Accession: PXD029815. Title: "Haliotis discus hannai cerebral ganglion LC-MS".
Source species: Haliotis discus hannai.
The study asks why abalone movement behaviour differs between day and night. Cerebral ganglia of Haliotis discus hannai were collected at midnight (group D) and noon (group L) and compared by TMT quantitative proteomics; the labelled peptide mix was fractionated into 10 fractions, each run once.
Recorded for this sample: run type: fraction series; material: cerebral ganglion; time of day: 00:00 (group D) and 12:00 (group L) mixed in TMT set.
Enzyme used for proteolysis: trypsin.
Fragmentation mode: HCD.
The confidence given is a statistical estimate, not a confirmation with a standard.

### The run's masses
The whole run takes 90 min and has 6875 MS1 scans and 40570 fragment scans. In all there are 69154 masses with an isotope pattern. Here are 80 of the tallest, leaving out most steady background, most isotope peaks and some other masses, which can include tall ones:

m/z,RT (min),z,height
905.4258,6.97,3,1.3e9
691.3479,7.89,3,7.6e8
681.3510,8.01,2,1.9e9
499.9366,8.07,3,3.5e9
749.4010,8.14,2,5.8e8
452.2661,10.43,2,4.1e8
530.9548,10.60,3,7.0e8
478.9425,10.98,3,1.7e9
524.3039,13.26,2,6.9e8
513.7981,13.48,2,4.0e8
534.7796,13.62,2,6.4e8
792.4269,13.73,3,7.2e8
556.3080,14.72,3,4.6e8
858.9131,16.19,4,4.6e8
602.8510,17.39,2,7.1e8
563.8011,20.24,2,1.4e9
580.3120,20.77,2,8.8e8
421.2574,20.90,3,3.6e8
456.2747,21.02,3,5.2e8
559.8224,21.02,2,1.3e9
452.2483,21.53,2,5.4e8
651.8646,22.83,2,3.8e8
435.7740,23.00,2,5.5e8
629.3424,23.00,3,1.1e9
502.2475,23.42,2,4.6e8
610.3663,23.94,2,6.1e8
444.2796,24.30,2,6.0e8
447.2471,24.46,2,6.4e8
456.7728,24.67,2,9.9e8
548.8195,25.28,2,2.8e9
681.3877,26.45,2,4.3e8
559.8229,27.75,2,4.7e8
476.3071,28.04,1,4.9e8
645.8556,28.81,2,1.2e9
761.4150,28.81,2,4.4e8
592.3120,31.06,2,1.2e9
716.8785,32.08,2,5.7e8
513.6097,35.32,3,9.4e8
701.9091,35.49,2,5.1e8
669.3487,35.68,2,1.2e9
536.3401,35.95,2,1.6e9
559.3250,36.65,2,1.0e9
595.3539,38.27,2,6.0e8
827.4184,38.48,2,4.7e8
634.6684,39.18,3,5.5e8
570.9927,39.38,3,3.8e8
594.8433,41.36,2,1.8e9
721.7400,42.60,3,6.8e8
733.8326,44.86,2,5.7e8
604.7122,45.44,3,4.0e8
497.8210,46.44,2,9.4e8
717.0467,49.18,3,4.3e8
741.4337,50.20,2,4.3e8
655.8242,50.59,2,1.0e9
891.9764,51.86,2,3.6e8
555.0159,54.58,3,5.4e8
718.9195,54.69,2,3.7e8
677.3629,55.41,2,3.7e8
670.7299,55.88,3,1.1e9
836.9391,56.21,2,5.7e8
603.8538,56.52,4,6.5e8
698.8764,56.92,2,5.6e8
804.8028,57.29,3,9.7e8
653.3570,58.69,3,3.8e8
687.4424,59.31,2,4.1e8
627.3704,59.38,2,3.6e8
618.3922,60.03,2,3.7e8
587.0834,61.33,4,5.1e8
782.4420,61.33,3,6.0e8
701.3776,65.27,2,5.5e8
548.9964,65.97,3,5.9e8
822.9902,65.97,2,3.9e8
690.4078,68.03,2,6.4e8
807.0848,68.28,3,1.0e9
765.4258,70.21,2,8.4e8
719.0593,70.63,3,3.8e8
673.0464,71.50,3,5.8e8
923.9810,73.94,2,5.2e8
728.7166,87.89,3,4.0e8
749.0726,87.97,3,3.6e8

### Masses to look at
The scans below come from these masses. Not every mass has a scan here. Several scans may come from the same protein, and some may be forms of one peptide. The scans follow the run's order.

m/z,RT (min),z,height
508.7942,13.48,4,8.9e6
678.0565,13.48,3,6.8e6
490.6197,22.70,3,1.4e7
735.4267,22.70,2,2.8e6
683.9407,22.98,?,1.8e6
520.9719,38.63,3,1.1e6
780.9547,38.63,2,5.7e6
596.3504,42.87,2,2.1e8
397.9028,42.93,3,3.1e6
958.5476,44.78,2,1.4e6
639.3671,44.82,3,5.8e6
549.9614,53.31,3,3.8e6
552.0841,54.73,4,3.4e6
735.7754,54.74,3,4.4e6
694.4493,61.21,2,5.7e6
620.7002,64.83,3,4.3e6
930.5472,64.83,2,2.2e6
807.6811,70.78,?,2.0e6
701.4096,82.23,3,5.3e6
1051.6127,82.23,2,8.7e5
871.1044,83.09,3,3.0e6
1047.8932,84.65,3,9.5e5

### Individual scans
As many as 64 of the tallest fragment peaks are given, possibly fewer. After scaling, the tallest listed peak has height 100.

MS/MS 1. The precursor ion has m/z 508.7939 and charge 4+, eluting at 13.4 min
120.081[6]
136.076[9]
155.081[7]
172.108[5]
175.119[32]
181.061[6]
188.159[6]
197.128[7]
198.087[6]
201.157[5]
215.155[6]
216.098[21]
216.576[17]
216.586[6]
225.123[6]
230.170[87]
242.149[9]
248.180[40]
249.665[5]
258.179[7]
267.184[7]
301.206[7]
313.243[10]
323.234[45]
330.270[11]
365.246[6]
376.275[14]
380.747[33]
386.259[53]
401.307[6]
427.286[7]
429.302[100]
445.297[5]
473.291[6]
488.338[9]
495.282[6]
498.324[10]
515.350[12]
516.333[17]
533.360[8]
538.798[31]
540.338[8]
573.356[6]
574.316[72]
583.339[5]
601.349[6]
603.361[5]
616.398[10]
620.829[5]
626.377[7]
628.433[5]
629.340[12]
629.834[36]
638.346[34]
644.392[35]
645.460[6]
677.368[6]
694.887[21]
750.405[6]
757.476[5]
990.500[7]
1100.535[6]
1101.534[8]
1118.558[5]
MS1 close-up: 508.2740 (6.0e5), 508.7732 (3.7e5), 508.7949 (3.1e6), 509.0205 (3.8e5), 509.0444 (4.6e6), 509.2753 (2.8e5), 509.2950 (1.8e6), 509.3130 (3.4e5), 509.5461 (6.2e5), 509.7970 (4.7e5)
Fragment assignments:
175.12: y1
198.09: int. SQ-H2O
215.16: b2++
216.10: int. SQ
230.17: cleaved tag
242.15: int. QL
249.67: b3-H2O++
258.18: y2-NH3++
323.23: y3++
380.75: y4++
401.31: a2
427.29: int. K(+229.16)S-H2O
429.30: b2
445.30: int. K(+229.16)S
488.34: a3
495.28: y6++
498.32: b3-H2O
515.35: y2-NH3
516.33: b3
538.80: y7++
573.36: int. K(+229.16)SQ
574.32: y8++
616.40: a4
626.38: b4-H2O
628.43: y3-NH3
629.34: y9-H2O++
629.83: y9-NH3++
638.35: y9++
644.39: b4
645.46: y3
694.89: y10++
750.41: y11-NH3++
757.48: b5
Interpretation: AK(+229.16)SQLQASNDDLK(+229.16)R
Match probability: 99%
Lower-ranked matches: n/a

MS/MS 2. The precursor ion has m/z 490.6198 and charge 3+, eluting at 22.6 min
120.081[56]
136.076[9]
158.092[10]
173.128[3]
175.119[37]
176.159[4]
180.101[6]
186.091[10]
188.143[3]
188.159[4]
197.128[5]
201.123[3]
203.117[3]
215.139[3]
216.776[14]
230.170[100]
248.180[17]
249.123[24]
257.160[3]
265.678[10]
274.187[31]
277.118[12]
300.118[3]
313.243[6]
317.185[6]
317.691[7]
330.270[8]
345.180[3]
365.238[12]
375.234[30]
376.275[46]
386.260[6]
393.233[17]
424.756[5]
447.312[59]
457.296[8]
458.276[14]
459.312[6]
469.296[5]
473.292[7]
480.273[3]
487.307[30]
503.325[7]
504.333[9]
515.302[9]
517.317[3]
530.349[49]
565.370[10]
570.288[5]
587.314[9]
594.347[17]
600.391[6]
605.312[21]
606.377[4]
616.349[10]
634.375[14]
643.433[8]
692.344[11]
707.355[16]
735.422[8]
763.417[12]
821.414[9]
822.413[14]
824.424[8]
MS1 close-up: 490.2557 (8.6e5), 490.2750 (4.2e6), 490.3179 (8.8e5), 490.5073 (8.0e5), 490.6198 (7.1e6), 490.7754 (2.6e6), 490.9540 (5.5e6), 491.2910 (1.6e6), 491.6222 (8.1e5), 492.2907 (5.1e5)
Fragment assignments:
120.08: imm F
230.17: cleaved tag
249.12: a2
277.12: b2
317.69: b3++
376.28: y1
447.31: y2
530.35: y3-CH4SO
594.35: y3
600.39: int. K(+229.16)EL
606.38: a3
616.35: int. EK(+229.16)E
634.38: b3
643.43: y4-CH4SO
735.42: precursor++
763.42: b4
Interpretation: FEK(+229.16)ELM(+15.99)AK(+229.16)
Match probability: 99%
Lower-ranked matches: n/a

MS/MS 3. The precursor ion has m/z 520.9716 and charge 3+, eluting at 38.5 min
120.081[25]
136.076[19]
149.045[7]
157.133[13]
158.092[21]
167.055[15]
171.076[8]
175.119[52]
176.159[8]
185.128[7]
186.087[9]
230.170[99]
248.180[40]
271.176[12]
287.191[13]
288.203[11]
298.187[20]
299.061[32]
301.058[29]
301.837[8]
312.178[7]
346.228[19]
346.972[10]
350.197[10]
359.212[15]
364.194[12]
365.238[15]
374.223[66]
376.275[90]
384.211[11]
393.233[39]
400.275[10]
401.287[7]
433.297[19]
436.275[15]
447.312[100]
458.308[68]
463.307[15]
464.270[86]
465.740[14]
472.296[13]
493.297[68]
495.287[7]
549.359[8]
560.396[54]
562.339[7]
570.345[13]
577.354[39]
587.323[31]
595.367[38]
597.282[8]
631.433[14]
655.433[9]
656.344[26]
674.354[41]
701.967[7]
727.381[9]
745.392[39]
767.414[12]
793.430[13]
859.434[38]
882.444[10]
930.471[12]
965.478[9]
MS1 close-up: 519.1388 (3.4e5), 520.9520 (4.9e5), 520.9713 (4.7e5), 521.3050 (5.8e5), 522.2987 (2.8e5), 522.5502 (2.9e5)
Fragment assignments:
230.17: cleaved tag
359.21: b1
376.28: y1
447.31: y2
472.30: b2
560.40: y3
587.32: b3
631.43: y4
656.34: b4-H2O
674.35: b4
727.38: b5-H2O
745.39: b5
859.43: b6
930.47: b7
Interpretation: (+229.16)-ELDSANAALAK(+229.16)
Match probability: 99%
Lower-ranked matches: n/a

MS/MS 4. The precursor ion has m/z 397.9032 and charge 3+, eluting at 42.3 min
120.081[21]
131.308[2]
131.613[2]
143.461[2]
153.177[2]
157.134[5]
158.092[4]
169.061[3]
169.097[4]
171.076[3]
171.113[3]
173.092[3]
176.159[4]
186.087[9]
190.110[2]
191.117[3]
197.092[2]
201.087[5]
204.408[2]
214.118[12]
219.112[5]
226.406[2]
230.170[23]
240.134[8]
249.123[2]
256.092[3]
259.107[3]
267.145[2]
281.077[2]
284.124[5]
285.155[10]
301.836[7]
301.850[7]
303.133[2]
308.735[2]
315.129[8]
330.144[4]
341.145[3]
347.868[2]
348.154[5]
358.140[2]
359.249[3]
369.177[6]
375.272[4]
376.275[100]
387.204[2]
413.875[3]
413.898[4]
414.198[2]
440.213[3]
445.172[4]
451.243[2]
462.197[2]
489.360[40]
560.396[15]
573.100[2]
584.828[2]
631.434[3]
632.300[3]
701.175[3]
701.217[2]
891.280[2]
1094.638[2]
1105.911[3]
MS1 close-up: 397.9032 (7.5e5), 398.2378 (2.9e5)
Fragment assignments:
120.08: imm F
158.09: int. NA-CO
173.09: int. AE-CO
186.09: int. NA
191.12: int. FA-CO
197.09: b2-NH3
201.09: int. AE
214.12: b2
219.11: int. FA
230.17: cleaved tag
267.15: b3-H2O
285.16: b3
315.13: int. NAE
330.14: int. AEF-H2O
348.15: int. AEF
359.25: y1-NH3
376.28: y1
414.20: b4
462.20: int. NAEF
489.36: y2
560.40: y3
631.43: y4
632.30: b6
Interpretation: VNAEFAALK(+229.16)
Match probability: 99%
Lower-ranked matches: n/a

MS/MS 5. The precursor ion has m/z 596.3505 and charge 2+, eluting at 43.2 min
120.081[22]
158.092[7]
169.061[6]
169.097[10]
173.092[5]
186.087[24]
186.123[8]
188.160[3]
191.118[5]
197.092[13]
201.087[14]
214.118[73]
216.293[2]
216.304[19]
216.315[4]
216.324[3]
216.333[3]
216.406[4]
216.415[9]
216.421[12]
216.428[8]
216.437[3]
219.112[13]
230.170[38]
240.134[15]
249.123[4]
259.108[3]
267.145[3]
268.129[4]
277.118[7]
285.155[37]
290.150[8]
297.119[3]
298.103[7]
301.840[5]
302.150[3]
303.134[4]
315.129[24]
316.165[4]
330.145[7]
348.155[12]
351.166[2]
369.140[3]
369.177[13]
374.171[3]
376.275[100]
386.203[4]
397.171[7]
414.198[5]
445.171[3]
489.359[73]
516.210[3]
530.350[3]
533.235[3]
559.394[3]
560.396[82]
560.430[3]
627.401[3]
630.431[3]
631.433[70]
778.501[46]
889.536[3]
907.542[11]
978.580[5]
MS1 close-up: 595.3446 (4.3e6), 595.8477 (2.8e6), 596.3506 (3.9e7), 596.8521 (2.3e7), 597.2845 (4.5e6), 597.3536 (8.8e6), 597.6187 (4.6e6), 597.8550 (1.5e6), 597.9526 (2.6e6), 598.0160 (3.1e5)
The same neutral mass as scan 4, at another charge. Shared peaks include scan 4's b2, b3, b4, y1, y2, y3 and y4.
Fragment assignments:
120.08: imm F
158.09: int. NA-CO
173.09: int. AE-CO
186.09: int. NA
186.12: a2
191.12: int. FA-CO
197.09: b2-NH3
201.09: int. AE
214.12: b2
219.11: int. FA
230.17: cleaved tag
249.12: int. EF-CO
259.11: int. EF-H2O
267.15: b3-H2O
268.13: b3-NH3
277.12: int. EF
285.16: b3
290.15: int. FAA
297.12: int. NAE-H2O
315.13: int. NAE
330.15: int. AEF-H2O
348.16: int. AEF
376.28: y1
386.20: a4
397.17: b4-NH3
414.20: b4
489.36: y2
560.40: y3
631.43: y4
778.50: y5
889.54: y6-H2O
907.54: y6
978.58: y7
Interpretation: VNAEFAALK(+229.16)
Match probability: 99%
Lower-ranked matches: n/a

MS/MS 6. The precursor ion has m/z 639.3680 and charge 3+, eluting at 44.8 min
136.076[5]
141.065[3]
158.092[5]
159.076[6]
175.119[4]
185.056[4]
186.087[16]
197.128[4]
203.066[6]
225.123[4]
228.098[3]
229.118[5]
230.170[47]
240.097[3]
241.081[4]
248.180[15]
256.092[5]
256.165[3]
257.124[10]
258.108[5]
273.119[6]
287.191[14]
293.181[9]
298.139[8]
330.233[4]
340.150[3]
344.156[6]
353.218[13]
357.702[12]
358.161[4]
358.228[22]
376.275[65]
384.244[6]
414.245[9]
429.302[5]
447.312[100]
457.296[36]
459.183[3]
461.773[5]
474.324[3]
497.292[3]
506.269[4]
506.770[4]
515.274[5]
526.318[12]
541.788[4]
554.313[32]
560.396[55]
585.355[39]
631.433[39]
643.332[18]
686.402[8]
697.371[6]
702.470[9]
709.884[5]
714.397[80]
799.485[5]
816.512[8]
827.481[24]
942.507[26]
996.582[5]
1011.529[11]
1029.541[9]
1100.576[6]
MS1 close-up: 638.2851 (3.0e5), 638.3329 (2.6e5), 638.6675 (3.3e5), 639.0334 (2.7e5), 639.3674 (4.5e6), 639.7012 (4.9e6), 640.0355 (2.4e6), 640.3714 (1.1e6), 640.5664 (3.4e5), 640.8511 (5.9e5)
Against scan 3, the neutral mass is about 355.19 Da heavier. Recurring here: that scan's y1, y2, y3 and y4. Moved by the same mass: that scan's b1 to 714.40 (b4 here), b2 to 827.48 (b5 here), b3 to 942.51 (b6 here), b4 to 1029.54 (b7 here), b5 to 1100.58 (b8 here).
Fragment assignments:
141.07: int. SA-H2O
158.09: int. AN-CO
159.08: int. SA
185.06: int. DS-H2O
186.09: int. AN
203.07: int. DS
229.12: int. LD
230.17: cleaved tag
240.10: int. QE-H2O
256.17: int. AAL
257.12: int. ANA
258.11: int. QE
273.12: int. SAN
330.23: a1
340.15: int. ELD-H2O
344.16: int. SANA
358.16: int. ELD
358.23: b1
376.28: y1
429.30: a2
447.31: y2
457.30: b2
560.40: y3
585.36: b3
631.43: y4
686.40: a4
697.37: b4-NH3
702.47: y5
714.40: b4
799.49: y6-NH3
816.51: y6
827.48: b5
942.51: b6
1011.53: b7-H2O
1029.54: b7
1100.58: b8
Interpretation: (+229.16)-QVQELDSANAALAK(+229.16)
Match probability: 99%
Lower-ranked matches: n/a

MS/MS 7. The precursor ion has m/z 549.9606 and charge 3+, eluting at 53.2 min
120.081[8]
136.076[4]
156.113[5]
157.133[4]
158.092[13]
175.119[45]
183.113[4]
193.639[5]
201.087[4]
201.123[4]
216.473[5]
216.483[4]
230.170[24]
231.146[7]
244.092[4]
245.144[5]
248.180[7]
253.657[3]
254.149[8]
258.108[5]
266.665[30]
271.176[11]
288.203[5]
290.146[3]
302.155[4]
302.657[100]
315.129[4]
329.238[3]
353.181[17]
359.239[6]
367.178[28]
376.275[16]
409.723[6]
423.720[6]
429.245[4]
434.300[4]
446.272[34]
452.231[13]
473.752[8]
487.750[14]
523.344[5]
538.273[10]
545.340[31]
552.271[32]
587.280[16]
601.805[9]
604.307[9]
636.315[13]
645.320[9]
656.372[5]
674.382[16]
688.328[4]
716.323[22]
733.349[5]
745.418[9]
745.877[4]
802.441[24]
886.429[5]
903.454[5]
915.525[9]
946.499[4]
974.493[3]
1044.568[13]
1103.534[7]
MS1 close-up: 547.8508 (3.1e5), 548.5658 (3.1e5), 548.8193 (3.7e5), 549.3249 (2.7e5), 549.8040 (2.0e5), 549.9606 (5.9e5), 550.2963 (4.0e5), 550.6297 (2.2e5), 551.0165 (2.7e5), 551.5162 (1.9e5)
Fragment assignments:
158.09: y1-NH3
175.12: y1
193.64: b1++
201.09: int. AE
230.17: cleaved tag
245.14: b2++
258.11: int. GAE
271.18: y2-NH3
288.20: y2
302.66: b3++
359.24: y3
367.18: b4++
423.72: b5++
429.25: y4-NH3
446.27: y4
452.23: b6++
487.75: b7++
545.34: y5
552.27: b8++
587.28: b3-NH3
601.81: b9++
604.31: b3
636.32: b10-H2O++
645.32: b10++
656.37: y6-H2O
674.38: y6
716.32: b4-NH3
733.35: b4
745.42: y7
802.44: y8
886.43: b6-NH3
903.45: b6
915.53: y9
946.50: a7
974.49: b7
1044.57: y10
1103.53: b8
Interpretation: (+229.16)-RCDELGAEVSALR
Match probability: 99%
Lower-ranked matches: n/a

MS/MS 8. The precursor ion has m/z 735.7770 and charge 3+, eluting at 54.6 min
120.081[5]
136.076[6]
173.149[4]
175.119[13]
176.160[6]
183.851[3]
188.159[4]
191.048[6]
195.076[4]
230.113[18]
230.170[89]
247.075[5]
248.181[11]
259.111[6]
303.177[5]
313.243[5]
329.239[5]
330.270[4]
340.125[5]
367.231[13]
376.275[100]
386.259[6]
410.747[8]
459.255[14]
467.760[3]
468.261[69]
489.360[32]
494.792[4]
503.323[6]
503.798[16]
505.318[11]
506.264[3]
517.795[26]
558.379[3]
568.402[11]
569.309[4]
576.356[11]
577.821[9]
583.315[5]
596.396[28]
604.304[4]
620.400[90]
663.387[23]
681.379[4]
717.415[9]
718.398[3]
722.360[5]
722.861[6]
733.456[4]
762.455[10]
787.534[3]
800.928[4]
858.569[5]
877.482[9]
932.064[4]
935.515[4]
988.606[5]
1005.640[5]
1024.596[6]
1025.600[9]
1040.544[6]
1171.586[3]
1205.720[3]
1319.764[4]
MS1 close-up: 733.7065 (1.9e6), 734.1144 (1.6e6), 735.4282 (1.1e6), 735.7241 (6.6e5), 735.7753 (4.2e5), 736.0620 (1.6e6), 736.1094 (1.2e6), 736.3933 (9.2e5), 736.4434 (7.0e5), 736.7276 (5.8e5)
Fragment assignments:
120.08: imm F
175.12: y1
230.11: b2
230.17: cleaved tag
503.32: y7++
787.53: y5
858.57: y6
932.06: y13++
988.61: y14++
1005.64: y7
1205.72: y9
1319.76: y10
Interpretation: TQLSK(+229.16)VNAEFAALK(+229.16)AR
Match probability: 90%
Lower-ranked matches: n/a

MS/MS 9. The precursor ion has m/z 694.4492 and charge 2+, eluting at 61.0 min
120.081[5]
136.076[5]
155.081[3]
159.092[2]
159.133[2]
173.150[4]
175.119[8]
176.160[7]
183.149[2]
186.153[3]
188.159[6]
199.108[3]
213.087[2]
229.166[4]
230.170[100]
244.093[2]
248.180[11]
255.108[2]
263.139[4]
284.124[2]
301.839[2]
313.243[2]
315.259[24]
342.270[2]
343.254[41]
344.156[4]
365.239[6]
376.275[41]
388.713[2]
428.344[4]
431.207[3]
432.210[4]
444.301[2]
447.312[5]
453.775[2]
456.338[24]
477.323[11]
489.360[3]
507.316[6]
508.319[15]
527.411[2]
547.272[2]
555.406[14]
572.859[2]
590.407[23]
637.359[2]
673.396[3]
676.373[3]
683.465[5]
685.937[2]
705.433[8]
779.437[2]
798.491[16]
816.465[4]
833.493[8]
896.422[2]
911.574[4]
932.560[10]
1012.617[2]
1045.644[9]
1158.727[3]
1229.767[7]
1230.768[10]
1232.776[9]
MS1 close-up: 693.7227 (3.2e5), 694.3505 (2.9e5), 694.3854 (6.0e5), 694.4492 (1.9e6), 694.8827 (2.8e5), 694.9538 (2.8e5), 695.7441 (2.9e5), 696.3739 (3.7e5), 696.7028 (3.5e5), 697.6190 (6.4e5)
Fragment assignments:
230.17: cleaved tag
244.09: int. QD
315.26: a1
343.25: b1
376.28: y1
428.34: a2
456.34: b2
477.32: y2
527.41: a3
555.41: b3
590.41: y3
683.47: b4
685.94: precursor-NH3++
705.43: y4
798.49: b5
816.47: y5-NH3
833.49: y5
911.57: b6
932.56: y6
1012.62: b7
1045.64: y7
Interpretation: (+229.16)-IIVQDLTK(+229.16)
Match probability: 99%
Lower-ranked matches: n/a

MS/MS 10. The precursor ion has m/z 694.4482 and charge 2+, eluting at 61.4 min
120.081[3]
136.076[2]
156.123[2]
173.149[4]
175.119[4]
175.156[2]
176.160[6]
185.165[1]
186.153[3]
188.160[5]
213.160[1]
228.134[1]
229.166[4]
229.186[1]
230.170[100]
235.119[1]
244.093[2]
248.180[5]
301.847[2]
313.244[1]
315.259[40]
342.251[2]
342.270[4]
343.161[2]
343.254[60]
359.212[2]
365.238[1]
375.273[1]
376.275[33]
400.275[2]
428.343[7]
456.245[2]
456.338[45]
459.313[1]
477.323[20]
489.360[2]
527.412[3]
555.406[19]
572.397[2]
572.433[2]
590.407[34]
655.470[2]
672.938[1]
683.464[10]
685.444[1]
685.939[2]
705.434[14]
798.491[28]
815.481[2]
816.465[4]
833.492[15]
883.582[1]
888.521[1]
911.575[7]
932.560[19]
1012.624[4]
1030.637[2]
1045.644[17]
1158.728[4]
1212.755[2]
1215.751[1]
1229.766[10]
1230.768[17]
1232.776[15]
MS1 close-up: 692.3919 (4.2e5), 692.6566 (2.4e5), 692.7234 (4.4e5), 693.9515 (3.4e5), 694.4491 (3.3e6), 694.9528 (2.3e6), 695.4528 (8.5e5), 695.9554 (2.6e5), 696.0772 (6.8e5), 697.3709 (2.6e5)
The same precursor as scan 9 and at about the same time. The peaks in common include scan 9's b7, y1, y2, y3, y4, y5, y6 and y7.
Fragment assignments:
185.17: int. IV-CO
213.16: int. IV
228.13: int. VQ
230.17: cleaved tag
244.09: int. QD
315.26: a1
343.16: int. VQD
343.25: b1
376.28: y1
428.34: a2
456.25: int. IVQD
456.34: b2
459.31: y2-H2O
477.32: y2
527.41: a3
555.41: b3
572.40: y3-H2O
590.41: y3
655.47: a4
683.46: b4
685.44: precursor-H2O++
685.94: precursor-NH3++
705.43: y4
798.49: b5
815.48: y5-H2O
816.47: y5-NH3
833.49: y5
883.58: a6
911.58: b6
932.56: y6
1012.62: b7
1045.64: y7
Interpretation: (+229.16)-IIVQDLTK(+229.16)
Match probability: 99%
Lower-ranked matches: n/a

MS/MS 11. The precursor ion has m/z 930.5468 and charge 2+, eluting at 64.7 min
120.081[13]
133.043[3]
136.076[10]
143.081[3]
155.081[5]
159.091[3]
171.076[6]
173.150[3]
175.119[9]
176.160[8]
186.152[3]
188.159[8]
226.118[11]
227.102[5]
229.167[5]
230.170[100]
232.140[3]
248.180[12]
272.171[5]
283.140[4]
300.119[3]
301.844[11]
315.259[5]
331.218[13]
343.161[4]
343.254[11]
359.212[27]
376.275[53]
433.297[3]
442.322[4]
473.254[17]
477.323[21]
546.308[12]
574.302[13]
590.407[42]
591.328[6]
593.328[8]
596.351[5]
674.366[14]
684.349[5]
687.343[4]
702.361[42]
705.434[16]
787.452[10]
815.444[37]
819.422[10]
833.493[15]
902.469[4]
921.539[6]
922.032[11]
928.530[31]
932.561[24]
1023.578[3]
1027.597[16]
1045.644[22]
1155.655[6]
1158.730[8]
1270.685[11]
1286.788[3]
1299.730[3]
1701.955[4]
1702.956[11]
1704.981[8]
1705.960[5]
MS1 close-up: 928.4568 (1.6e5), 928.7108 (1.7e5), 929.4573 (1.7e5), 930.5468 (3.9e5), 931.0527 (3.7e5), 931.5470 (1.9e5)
Against scan 9, the neutral mass is about 472.20 Da heavier. Shared peaks include scan 9's y1, y2, y3, y4, y5, y6 and y7. Moved by the same mass: scan 9's b1 to 815.44 (b5 here), b2 to 928.53 (b6 here), b3 to 1027.60 (b7 here), b4 to 1155.66 (b8 here), b5 to 1270.69 (b9 here).
Fragment assignments:
230.17: cleaved tag
331.22: a1
343.16: int. VQD
359.21: b1
376.28: y1
473.25: b2
477.32: y2
546.31: a3
574.30: b3
590.41: y3
674.37: a4
684.35: b4-H2O
702.36: b4
705.43: y4
787.45: a5
815.44: b5
833.49: y5
921.54: precursor-H2O++
922.03: precursor-NH3++
928.53: b6
932.56: y6
1027.60: b7
1045.64: y7
1155.66: b8
1158.73: y8
1270.69: b9
1286.79: y9
Interpretation: (+229.16)-ENTQIIVQDLTK(+229.16)
Match probability: 99%
Lower-ranked matches: n/a

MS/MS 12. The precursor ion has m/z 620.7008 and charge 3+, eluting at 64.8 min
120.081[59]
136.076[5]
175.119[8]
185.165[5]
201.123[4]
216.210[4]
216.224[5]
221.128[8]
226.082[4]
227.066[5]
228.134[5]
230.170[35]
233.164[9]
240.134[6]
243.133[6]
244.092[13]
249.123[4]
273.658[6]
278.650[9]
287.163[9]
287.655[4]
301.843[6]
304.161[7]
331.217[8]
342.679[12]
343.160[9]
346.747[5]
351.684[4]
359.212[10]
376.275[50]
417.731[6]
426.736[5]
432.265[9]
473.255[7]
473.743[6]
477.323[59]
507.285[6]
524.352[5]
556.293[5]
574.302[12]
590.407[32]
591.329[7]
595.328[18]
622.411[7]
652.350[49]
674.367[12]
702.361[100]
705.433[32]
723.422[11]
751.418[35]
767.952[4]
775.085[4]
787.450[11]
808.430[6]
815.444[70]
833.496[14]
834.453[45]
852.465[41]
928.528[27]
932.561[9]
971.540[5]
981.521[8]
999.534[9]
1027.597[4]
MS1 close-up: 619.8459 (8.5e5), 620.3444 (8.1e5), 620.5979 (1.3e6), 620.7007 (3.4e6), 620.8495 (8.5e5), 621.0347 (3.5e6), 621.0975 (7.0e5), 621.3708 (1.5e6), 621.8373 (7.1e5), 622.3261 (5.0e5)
The same neutral mass as scan 11, in a different charge state and at about the same time. Shared peaks include scan 11's b6, b7, y1, y2, y3, y4, y5 and y6.
Fragment assignments:
228.13: int. VQ
230.17: cleaved tag
244.09: int. QD
331.22: a1
343.16: int. VQD
359.21: b1
376.28: y1
473.26: b2
477.32: y2
556.29: b3-H2O
574.30: b3
590.41: y3
674.37: a4
702.36: b4
705.43: y4
787.45: a5
815.44: b5
833.50: y5
928.53: b6
932.56: y6
1027.60: b7
Interpretation: (+229.16)-ENTQIIVQDLTK(+229.16)
Match probability: 99%
Lower-ranked matches: n/a

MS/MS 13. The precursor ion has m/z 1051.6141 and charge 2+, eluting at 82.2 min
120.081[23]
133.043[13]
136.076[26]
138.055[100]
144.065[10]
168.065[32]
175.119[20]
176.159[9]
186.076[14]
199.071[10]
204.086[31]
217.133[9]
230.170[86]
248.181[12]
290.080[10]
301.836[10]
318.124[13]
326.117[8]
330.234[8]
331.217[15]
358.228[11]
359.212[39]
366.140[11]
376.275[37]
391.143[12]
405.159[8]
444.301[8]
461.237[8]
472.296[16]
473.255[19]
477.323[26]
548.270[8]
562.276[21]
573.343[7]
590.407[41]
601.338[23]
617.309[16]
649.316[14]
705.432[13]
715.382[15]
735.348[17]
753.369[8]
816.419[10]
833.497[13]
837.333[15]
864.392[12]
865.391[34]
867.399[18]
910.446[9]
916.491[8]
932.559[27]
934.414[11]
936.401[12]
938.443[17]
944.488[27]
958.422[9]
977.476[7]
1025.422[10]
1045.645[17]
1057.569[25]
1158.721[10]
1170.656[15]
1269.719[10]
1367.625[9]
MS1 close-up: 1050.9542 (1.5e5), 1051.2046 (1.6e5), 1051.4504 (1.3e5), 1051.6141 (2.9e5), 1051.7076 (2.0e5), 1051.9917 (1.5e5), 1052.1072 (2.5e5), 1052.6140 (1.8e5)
Against scan 12, this peptide measures about 242.13 Da heavier. Recurring here: that scan's b1, y1, y2, y3, y4, y5 and y6. Shifted by that mass: scan 12's b2 to 715.38 (b4 here), b4 to 944.49 (b6 here), b5 to 1057.57 (b7 here), b6 to 1170.66 (b8 here), b7 to 1269.72 (b9 here).
Fragment assignments:
230.17: cleaved tag
331.22: a1
359.21: b1
376.28: y1
444.30: a2
472.30: b2
477.32: y2
573.34: a3
590.41: y3
601.34: b3
705.43: y4
715.38: b4
833.50: y5
916.49: a6
932.56: y6
944.49: b6
1045.65: y7
1057.57: b7
1158.72: y8
1170.66: b8
1269.72: b9
Interpretation: (+229.16)-ELENTQIIVQDLTK(+229.16)
Match probability: 99%
Lower-ranked matches: n/a

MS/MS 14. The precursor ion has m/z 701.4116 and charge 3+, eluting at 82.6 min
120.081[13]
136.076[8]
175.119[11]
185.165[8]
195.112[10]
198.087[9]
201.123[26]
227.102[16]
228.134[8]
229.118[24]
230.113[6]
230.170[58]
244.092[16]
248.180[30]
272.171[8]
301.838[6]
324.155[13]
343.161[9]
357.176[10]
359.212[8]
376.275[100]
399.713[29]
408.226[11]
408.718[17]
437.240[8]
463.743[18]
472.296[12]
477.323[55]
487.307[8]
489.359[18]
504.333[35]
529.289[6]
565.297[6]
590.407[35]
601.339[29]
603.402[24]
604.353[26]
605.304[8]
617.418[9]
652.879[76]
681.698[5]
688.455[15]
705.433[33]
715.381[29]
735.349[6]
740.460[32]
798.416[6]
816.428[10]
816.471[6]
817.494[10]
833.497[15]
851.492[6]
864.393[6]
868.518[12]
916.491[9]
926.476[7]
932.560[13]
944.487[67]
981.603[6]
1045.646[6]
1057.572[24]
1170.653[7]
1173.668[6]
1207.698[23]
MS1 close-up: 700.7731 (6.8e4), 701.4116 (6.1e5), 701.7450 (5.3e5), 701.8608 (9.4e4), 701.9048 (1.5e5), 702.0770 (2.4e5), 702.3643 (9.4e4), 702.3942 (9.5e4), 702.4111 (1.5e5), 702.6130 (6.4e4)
Same neutral mass as scan 13, in a different charge state and at about the same time. The peaks in common include scan 13's b8, y1, y2, y3, y4, y5, y6 and y7.
Fragment assignments:
230.17: cleaved tag
343.16: int. VQD
357.18: int. LEN
359.21: b1
376.28: y1
472.30: b2
477.32: y2
590.41: y3
601.34: b3
705.43: y4
715.38: b4
798.42: b5-H2O
816.43: b5
816.47: y5-NH3
833.50: y5
916.49: a6
926.48: b6-H2O
932.56: y6
944.49: b6
1045.65: y7
1057.57: b7
1170.65: b8
Interpretation: (+229.16)-ELENTQIIVQDLTK(+229.16)
Match probability: 99%
Lower-ranked matches: n/a

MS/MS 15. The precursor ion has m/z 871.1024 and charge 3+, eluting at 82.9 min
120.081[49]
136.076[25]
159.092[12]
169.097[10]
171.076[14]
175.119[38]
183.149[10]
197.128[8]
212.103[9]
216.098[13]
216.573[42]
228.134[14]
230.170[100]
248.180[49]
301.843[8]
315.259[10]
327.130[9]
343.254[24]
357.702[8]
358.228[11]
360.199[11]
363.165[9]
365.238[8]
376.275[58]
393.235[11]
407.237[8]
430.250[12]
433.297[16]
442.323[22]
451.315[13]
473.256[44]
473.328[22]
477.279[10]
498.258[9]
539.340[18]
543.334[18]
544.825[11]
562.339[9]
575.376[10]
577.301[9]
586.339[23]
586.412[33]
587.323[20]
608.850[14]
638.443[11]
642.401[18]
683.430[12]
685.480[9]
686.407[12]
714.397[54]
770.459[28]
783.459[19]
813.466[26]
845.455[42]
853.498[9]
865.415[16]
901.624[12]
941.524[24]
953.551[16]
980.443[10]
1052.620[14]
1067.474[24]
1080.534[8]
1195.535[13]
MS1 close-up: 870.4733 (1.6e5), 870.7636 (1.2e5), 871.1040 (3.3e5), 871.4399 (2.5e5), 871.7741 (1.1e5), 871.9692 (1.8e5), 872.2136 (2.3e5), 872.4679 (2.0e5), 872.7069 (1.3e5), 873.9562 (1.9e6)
Fragment assignments:
120.08: imm F
136.08: imm Y
175.12: y1
230.17: cleaved tag
358.23: b1
360.20: y3
363.17: int. QFS
473.26: b2
586.34: b3
587.32: y5
686.41: a4
714.40: b4
813.47: b5
865.42: y7
941.52: b6
980.44: y8
1067.47: y9
1195.54: y10
Interpretation: (+229.16)-QN(+0.98)LQVQFSQLQSDYDNLNAR
Match probability: 98%
Lower-ranked matches: n/a

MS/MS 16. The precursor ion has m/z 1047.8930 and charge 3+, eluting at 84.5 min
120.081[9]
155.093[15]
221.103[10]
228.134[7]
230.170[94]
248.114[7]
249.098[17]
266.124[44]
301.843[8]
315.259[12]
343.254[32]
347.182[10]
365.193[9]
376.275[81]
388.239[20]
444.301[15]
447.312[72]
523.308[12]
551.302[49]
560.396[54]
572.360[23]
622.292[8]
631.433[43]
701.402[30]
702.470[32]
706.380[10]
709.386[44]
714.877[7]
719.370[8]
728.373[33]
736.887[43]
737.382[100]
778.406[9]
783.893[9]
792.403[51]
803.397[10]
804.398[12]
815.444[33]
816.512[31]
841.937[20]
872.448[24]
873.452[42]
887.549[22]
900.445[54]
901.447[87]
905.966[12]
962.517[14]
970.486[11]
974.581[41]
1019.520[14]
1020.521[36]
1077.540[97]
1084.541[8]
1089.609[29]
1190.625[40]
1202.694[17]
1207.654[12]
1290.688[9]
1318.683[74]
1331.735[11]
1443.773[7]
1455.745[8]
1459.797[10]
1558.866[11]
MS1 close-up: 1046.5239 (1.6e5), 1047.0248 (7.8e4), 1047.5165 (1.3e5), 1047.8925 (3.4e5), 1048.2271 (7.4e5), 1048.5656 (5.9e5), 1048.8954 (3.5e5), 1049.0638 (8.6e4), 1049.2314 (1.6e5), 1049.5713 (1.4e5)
Compared with scan 6, this peptide measures about 1225.57 Da heavier. Shared peaks include scan 6's y1, y2, y3, y4, y5 and y6.
Fragment assignments:
120.08: imm F
228.13: int. QV
230.17: cleaved tag
266.12: int. QH
315.26: a1
343.25: b1
365.19: int. HQV
376.28: y1
444.30: b2
447.31: y2
560.40: y3
572.36: b3
631.43: y4
701.40: b4
702.47: y5
719.37: b10-H2O++
728.37: b10++
783.89: b11-NH3++
792.40: b11++
815.44: b5
816.51: y6
841.94: b12++
887.55: y7
905.97: b13++
962.52: b6
970.49: b14++
974.58: y8
1077.54: b7
1084.54: b16++
1089.61: y9
1190.63: b8
1202.69: y10
1290.69: a9
1318.68: b9
1331.74: y11
1455.75: b10
1459.80: y12
1558.87: y13
Interpretation: (+229.16)-LTQENFDLQHQVQELDSANAALAK(+229.16)
Match probability: 99%
Lower-ranked matches: n/a

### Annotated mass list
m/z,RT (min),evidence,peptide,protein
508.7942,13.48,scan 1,AK(+229.16)SQLQASNDDLK(+229.16)R,Paramyosin (A0A286QYA2)
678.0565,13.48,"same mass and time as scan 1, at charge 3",AK(+229.16)SQLQASNDDLK(+229.16)R,Paramyosin (A0A286QYA2)
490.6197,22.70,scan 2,FEK(+229.16)ELM(+15.99)AK(+229.16),Paramyosin (A0A286QYA2)
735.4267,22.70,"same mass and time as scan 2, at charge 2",FEK(+229.16)ELM(+15.99)AK(+229.16),Paramyosin (A0A286QYA2)
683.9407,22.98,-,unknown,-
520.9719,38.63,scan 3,(+229.16)-ELDSANAALAK(+229.16),Paramyosin (A0A286QYA2)
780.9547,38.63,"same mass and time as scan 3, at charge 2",(+229.16)-ELDSANAALAK(+229.16),Paramyosin (A0A286QYA2)
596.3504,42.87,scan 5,VNAEFAALK(+229.16),Paramyosin (A0A286QYA2)
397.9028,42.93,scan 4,VNAEFAALK(+229.16),Paramyosin (A0A286QYA2)
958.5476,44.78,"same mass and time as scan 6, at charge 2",(+229.16)-QVQELDSANAALAK(+229.16),Paramyosin (A0A286QYA2)
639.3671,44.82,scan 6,(+229.16)-QVQELDSANAALAK(+229.16),Paramyosin (A0A286QYA2)
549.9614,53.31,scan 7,(+229.16)-RCDELGAEVSALR,Paramyosin (A0A286QYA2)
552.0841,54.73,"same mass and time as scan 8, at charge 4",TQLSK(+229.16)VNAEFAALK(+229.16)AR,Paramyosin (A0A286QYA2)
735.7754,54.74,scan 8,TQLSK(+229.16)VNAEFAALK(+229.16)AR,Paramyosin (A0A286QYA2)
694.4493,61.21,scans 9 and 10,(+229.16)-IIVQDLTK(+229.16),Paramyosin (A0A286QYA2)
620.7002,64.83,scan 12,(+229.16)-ENTQIIVQDLTK(+229.16),Paramyosin (A0A286QYA2)
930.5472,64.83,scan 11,(+229.16)-ENTQIIVQDLTK(+229.16),Paramyosin (A0A286QYA2)
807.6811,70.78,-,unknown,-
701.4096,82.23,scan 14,(+229.16)-ELENTQIIVQDLTK(+229.16),Paramyosin (A0A286QYA2)
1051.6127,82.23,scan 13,(+229.16)-ELENTQIIVQDLTK(+229.16),Paramyosin (A0A286QYA2)
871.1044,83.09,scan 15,(+229.16)-QN(+0.98)LQVQFSQLQSDYDNLNAR,Paramyosin (A0A286QYA2)
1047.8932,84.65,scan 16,(+229.16)-LTQENFDLQHQVQELDSANAALAK(+229.16),Paramyosin (A0A286QYA2)

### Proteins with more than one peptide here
- Scans 1, 2, 3, 4, 5, 6, 7, 8, 9, 10, 11, 12, 13, 14, 15 and 16: 12 peptides of Paramyosin (A0A286QYA2, Haliotis discus). These scans cover residues 202-239, 249-268, 281-304, 353-366 and 381-393 of its 860 residues.